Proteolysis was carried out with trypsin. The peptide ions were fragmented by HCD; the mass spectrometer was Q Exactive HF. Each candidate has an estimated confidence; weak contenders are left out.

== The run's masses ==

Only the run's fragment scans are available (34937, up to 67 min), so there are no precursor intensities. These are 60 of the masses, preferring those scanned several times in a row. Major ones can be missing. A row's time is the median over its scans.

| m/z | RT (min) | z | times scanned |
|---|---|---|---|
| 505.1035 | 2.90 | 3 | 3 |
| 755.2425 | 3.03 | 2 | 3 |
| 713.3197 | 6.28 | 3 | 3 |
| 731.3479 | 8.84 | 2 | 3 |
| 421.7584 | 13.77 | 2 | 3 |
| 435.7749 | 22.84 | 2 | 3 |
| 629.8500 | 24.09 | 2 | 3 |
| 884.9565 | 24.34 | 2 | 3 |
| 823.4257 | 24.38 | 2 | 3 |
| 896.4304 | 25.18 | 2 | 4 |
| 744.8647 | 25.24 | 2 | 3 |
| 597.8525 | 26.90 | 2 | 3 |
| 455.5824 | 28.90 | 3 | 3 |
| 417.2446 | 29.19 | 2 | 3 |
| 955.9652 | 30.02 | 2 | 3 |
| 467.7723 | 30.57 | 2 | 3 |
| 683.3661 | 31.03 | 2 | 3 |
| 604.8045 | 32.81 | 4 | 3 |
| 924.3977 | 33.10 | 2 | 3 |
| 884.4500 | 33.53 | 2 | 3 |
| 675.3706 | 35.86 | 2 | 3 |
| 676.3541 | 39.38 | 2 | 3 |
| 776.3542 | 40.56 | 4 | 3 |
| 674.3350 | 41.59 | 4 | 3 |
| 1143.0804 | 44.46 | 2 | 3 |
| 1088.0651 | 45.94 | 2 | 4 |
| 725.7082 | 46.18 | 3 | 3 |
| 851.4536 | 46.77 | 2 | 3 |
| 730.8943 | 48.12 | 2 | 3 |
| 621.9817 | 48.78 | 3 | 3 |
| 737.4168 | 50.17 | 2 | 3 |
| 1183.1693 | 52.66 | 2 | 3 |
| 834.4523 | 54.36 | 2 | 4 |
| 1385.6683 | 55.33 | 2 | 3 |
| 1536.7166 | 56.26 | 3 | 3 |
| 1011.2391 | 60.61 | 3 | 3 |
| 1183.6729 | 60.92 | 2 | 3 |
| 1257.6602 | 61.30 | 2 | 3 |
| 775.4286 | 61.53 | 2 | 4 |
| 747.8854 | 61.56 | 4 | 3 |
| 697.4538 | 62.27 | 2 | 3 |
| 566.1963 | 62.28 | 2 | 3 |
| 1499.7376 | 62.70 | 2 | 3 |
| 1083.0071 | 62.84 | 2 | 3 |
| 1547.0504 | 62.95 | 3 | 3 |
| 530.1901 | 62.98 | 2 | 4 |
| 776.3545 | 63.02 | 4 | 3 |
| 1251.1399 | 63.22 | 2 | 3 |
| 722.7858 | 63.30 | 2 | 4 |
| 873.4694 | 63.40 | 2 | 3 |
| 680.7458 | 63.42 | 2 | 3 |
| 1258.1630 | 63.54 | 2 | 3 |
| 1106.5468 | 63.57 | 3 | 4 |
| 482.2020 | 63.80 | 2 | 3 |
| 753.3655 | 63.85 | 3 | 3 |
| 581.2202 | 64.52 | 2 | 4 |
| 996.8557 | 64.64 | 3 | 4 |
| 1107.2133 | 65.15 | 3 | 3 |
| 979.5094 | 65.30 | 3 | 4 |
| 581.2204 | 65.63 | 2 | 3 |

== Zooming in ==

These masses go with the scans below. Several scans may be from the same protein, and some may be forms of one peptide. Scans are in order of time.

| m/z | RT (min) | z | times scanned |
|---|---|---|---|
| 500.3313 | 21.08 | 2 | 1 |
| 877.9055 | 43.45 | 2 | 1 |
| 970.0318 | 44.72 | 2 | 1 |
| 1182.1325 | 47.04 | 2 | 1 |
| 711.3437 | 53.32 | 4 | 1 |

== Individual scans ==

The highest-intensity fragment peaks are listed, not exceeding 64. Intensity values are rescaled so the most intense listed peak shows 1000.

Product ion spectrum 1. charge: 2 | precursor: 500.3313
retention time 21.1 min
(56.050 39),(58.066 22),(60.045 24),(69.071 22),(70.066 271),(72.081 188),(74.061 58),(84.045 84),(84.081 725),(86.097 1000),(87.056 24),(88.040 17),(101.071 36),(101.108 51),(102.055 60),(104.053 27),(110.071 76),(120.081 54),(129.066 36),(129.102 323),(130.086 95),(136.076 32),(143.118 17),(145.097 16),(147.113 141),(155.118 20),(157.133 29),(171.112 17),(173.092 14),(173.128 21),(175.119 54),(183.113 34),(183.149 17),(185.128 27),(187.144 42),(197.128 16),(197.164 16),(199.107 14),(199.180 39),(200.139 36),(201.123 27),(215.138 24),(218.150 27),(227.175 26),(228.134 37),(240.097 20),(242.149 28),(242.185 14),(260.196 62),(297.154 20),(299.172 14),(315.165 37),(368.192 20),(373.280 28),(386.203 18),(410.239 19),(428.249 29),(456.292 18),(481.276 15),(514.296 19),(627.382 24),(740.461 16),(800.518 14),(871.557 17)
What each peak is: 86.097 -> L/I immonium, 84.081 -> K-NH3 immonium, 129.102 -> y1-H2O, 147.113 -> y1, 130.086 -> y1-NH3, 260.196 -> y2, 101.108 -> a1, 315.165 -> int(NSI), 428.249 -> int(NSIL), 373.280 -> y3, 627.382 -> b6, 60.045 -> S immonium, 87.056 -> N immonium, 297.154 -> int(NSI-H2O), 410.239 -> b4-NH3, 514.296 -> b5, 386.203 -> int(IANS), 871.557 -> y8, 740.461 -> b7, 299.172 -> int(IAN), 242.185 -> b2
Best candidate: KIANSILIK
Confidence: secure, 99%

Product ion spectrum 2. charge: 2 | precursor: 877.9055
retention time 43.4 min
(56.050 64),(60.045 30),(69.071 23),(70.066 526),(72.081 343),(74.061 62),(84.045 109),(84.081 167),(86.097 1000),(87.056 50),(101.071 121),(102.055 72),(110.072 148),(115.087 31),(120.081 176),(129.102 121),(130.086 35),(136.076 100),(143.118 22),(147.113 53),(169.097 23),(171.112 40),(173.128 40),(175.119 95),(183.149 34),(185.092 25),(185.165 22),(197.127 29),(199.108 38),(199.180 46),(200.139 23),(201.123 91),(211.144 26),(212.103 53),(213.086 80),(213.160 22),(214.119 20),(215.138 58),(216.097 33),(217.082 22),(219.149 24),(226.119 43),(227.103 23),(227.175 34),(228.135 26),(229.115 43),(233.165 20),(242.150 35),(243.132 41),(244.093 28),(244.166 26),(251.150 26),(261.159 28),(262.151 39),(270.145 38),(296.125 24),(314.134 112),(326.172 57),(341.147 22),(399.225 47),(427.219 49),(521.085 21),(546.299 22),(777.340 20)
What each peak is: 86.097 -> L/I immonium, 70.066 -> P immonium, 120.081 -> F immonium, 101.071 -> Q immonium, 314.134 -> b3, 84.045 -> E-H2O immonium, 136.076 -> Y immonium, 175.119 -> y1, 213.086 -> int(PD), 102.055 -> E immonium, 74.061 -> a1, 326.172 -> int(PDL), 427.219 -> b4, 399.225 -> a4, 199.180 -> int(LL-CO), 171.112 -> a2, 262.151 -> y2, 199.108 -> b2, 227.175 -> int(LL), 60.045 -> S immonium, 261.159 -> int(LF), 185.092 -> int(PD-CO), 296.125 -> b3-H2O, 217.082 -> int(ES), 233.165 -> int(LF-CO), 777.340 -> y7
Best candidate: TPDLLFQYADEAESR
Confidence: probable, 90%

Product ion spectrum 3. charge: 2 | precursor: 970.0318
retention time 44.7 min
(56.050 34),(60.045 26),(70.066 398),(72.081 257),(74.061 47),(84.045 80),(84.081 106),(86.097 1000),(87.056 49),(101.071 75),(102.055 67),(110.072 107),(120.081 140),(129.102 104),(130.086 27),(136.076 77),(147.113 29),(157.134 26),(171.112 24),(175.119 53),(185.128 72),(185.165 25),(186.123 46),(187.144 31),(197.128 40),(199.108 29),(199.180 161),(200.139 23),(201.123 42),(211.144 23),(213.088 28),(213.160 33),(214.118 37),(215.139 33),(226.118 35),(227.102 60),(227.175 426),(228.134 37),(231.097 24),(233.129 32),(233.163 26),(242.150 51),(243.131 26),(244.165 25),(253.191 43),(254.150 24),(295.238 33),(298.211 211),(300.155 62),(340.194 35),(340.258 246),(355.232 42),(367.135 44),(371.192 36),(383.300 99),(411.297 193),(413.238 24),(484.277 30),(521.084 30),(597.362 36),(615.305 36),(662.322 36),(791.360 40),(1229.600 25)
What each peak is: 86.097 -> L/I immonium, 227.175 -> b2, 70.066 -> P immonium, 72.081 -> V immonium, 340.258 -> b3, 298.211 -> int(LLA), 411.297 -> b4, 199.180 -> a2, 383.300 -> a4, 84.045 -> E-H2O immonium, 185.128 -> int(LA), 102.055 -> E immonium, 300.155 -> int(IGE), 227.102 -> int(EP), 175.119 -> y1, 242.150 -> int(AIG), 87.056 -> N immonium, 74.061 -> T immonium, 355.232 -> int(LAIG), 791.360 -> y7, 662.322 -> y6, 615.305 -> y11 2+, 371.192 -> int(AIGE), 215.139 -> int(EL-CO), 213.160 -> int(LV), 199.108 -> int(EP-CO), 213.088 -> int(ET-H2O), 157.134 -> int(LA-CO), 60.045 -> S immonium, 243.131 -> int(EL), 185.165 -> int(LV-CO), 1229.600 -> y11, 171.112 -> int(IG), 231.097 -> int(ET)
Best candidate: LLLAIGEPELVETANNSR
Confidence: probable, 90%

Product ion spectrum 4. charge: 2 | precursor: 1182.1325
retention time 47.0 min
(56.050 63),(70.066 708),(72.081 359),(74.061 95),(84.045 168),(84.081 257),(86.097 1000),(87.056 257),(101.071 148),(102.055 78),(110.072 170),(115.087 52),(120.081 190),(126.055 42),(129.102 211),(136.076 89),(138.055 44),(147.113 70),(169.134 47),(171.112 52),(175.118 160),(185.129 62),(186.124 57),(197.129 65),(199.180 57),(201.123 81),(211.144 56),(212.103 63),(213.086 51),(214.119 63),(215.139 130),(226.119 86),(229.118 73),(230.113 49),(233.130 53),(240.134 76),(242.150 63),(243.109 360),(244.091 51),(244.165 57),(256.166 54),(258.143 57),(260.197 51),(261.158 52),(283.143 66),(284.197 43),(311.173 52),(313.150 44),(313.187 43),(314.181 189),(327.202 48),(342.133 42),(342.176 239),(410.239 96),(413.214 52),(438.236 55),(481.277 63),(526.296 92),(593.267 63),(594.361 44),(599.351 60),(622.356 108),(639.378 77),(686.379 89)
What each peak is: 86.097 -> L/I immonium, 70.066 -> P immonium, 243.109 -> b3, 72.081 -> V immonium, 84.081 -> K-NH3 immonium, 87.056 -> N immonium, 342.176 -> b4, 129.102 -> y1-H2O, 314.181 -> a4, 110.072 -> H immonium, 101.071 -> a2, 622.356 -> b7-NH3, 74.061 -> T immonium, 526.296 -> b6, 686.379 -> y7, 226.119 -> int(PAG), 201.123 -> int(VT), 639.378 -> b7, 147.113 -> y1, 214.119 -> int(NV), 185.129 -> int(LA), 599.351 -> y6, 186.124 -> int(NV-CO), 438.236 -> b5-NH3, 171.112 -> int(LG), 260.197 -> y2, 327.202 -> int(NVL), 313.150 -> int(SPAG), 284.197 -> int(VLA)
Best candidate: GANVLALLGDSVTTDHISPAGNIK
Confidence: probable, 90%

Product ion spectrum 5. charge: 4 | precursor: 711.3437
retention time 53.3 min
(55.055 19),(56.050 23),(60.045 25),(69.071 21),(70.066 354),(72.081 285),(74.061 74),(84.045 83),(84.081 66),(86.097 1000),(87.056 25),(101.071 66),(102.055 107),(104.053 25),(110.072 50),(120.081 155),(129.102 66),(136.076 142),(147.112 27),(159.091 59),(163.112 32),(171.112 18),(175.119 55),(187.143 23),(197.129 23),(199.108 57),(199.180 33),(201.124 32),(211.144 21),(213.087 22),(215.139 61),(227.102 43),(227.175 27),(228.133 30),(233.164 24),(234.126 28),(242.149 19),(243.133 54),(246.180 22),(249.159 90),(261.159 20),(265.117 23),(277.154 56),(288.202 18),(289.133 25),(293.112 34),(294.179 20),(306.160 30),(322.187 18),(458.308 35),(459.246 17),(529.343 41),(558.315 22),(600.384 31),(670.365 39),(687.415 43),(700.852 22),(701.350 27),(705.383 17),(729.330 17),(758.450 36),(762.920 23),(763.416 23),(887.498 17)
What each peak is: 86.097 -> L/I immonium, 70.066 -> P immonium, 72.081 -> V immonium, 120.081 -> F immonium, 102.055 -> E immonium, 84.045 -> E-H2O immonium, 74.061 -> T immonium, 84.081 -> K-NH3 immonium, 215.139 -> int(IT), 159.091 -> W immonium, 199.108 -> int(TP), 175.119 -> y1, 110.072 -> H immonium, 227.102 -> int(PE), 306.160 -> a2, 701.350 -> y12 2+ isotope, 87.056 -> N immonium, 60.045 -> S immonium, 233.164 -> int(FI-CO), 197.129 -> int(IT-H2O), 187.143 -> int(IT-CO), 213.087 -> int(PD), 558.315 -> y4, 700.852 -> y12 2+, 261.159 -> int(FI), 322.187 -> y2, 171.112 -> int(TP-CO), 705.383 -> y5, 459.246 -> y3
Best candidate: WFNDEKGFGFITPESGPDLFVHFR
Confidence: probable, 90%

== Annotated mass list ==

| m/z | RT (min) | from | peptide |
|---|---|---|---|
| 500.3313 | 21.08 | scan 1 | KIANSILIK |
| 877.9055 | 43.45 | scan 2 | TPDLLFQYADEAESR |
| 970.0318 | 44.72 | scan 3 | LLLAIGEPELVETANNSR |
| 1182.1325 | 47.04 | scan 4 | GANVLALLGDSVTTDHISPAGNIK |
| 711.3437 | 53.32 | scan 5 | WFNDEKGFGFITPESGPDLFVHFR |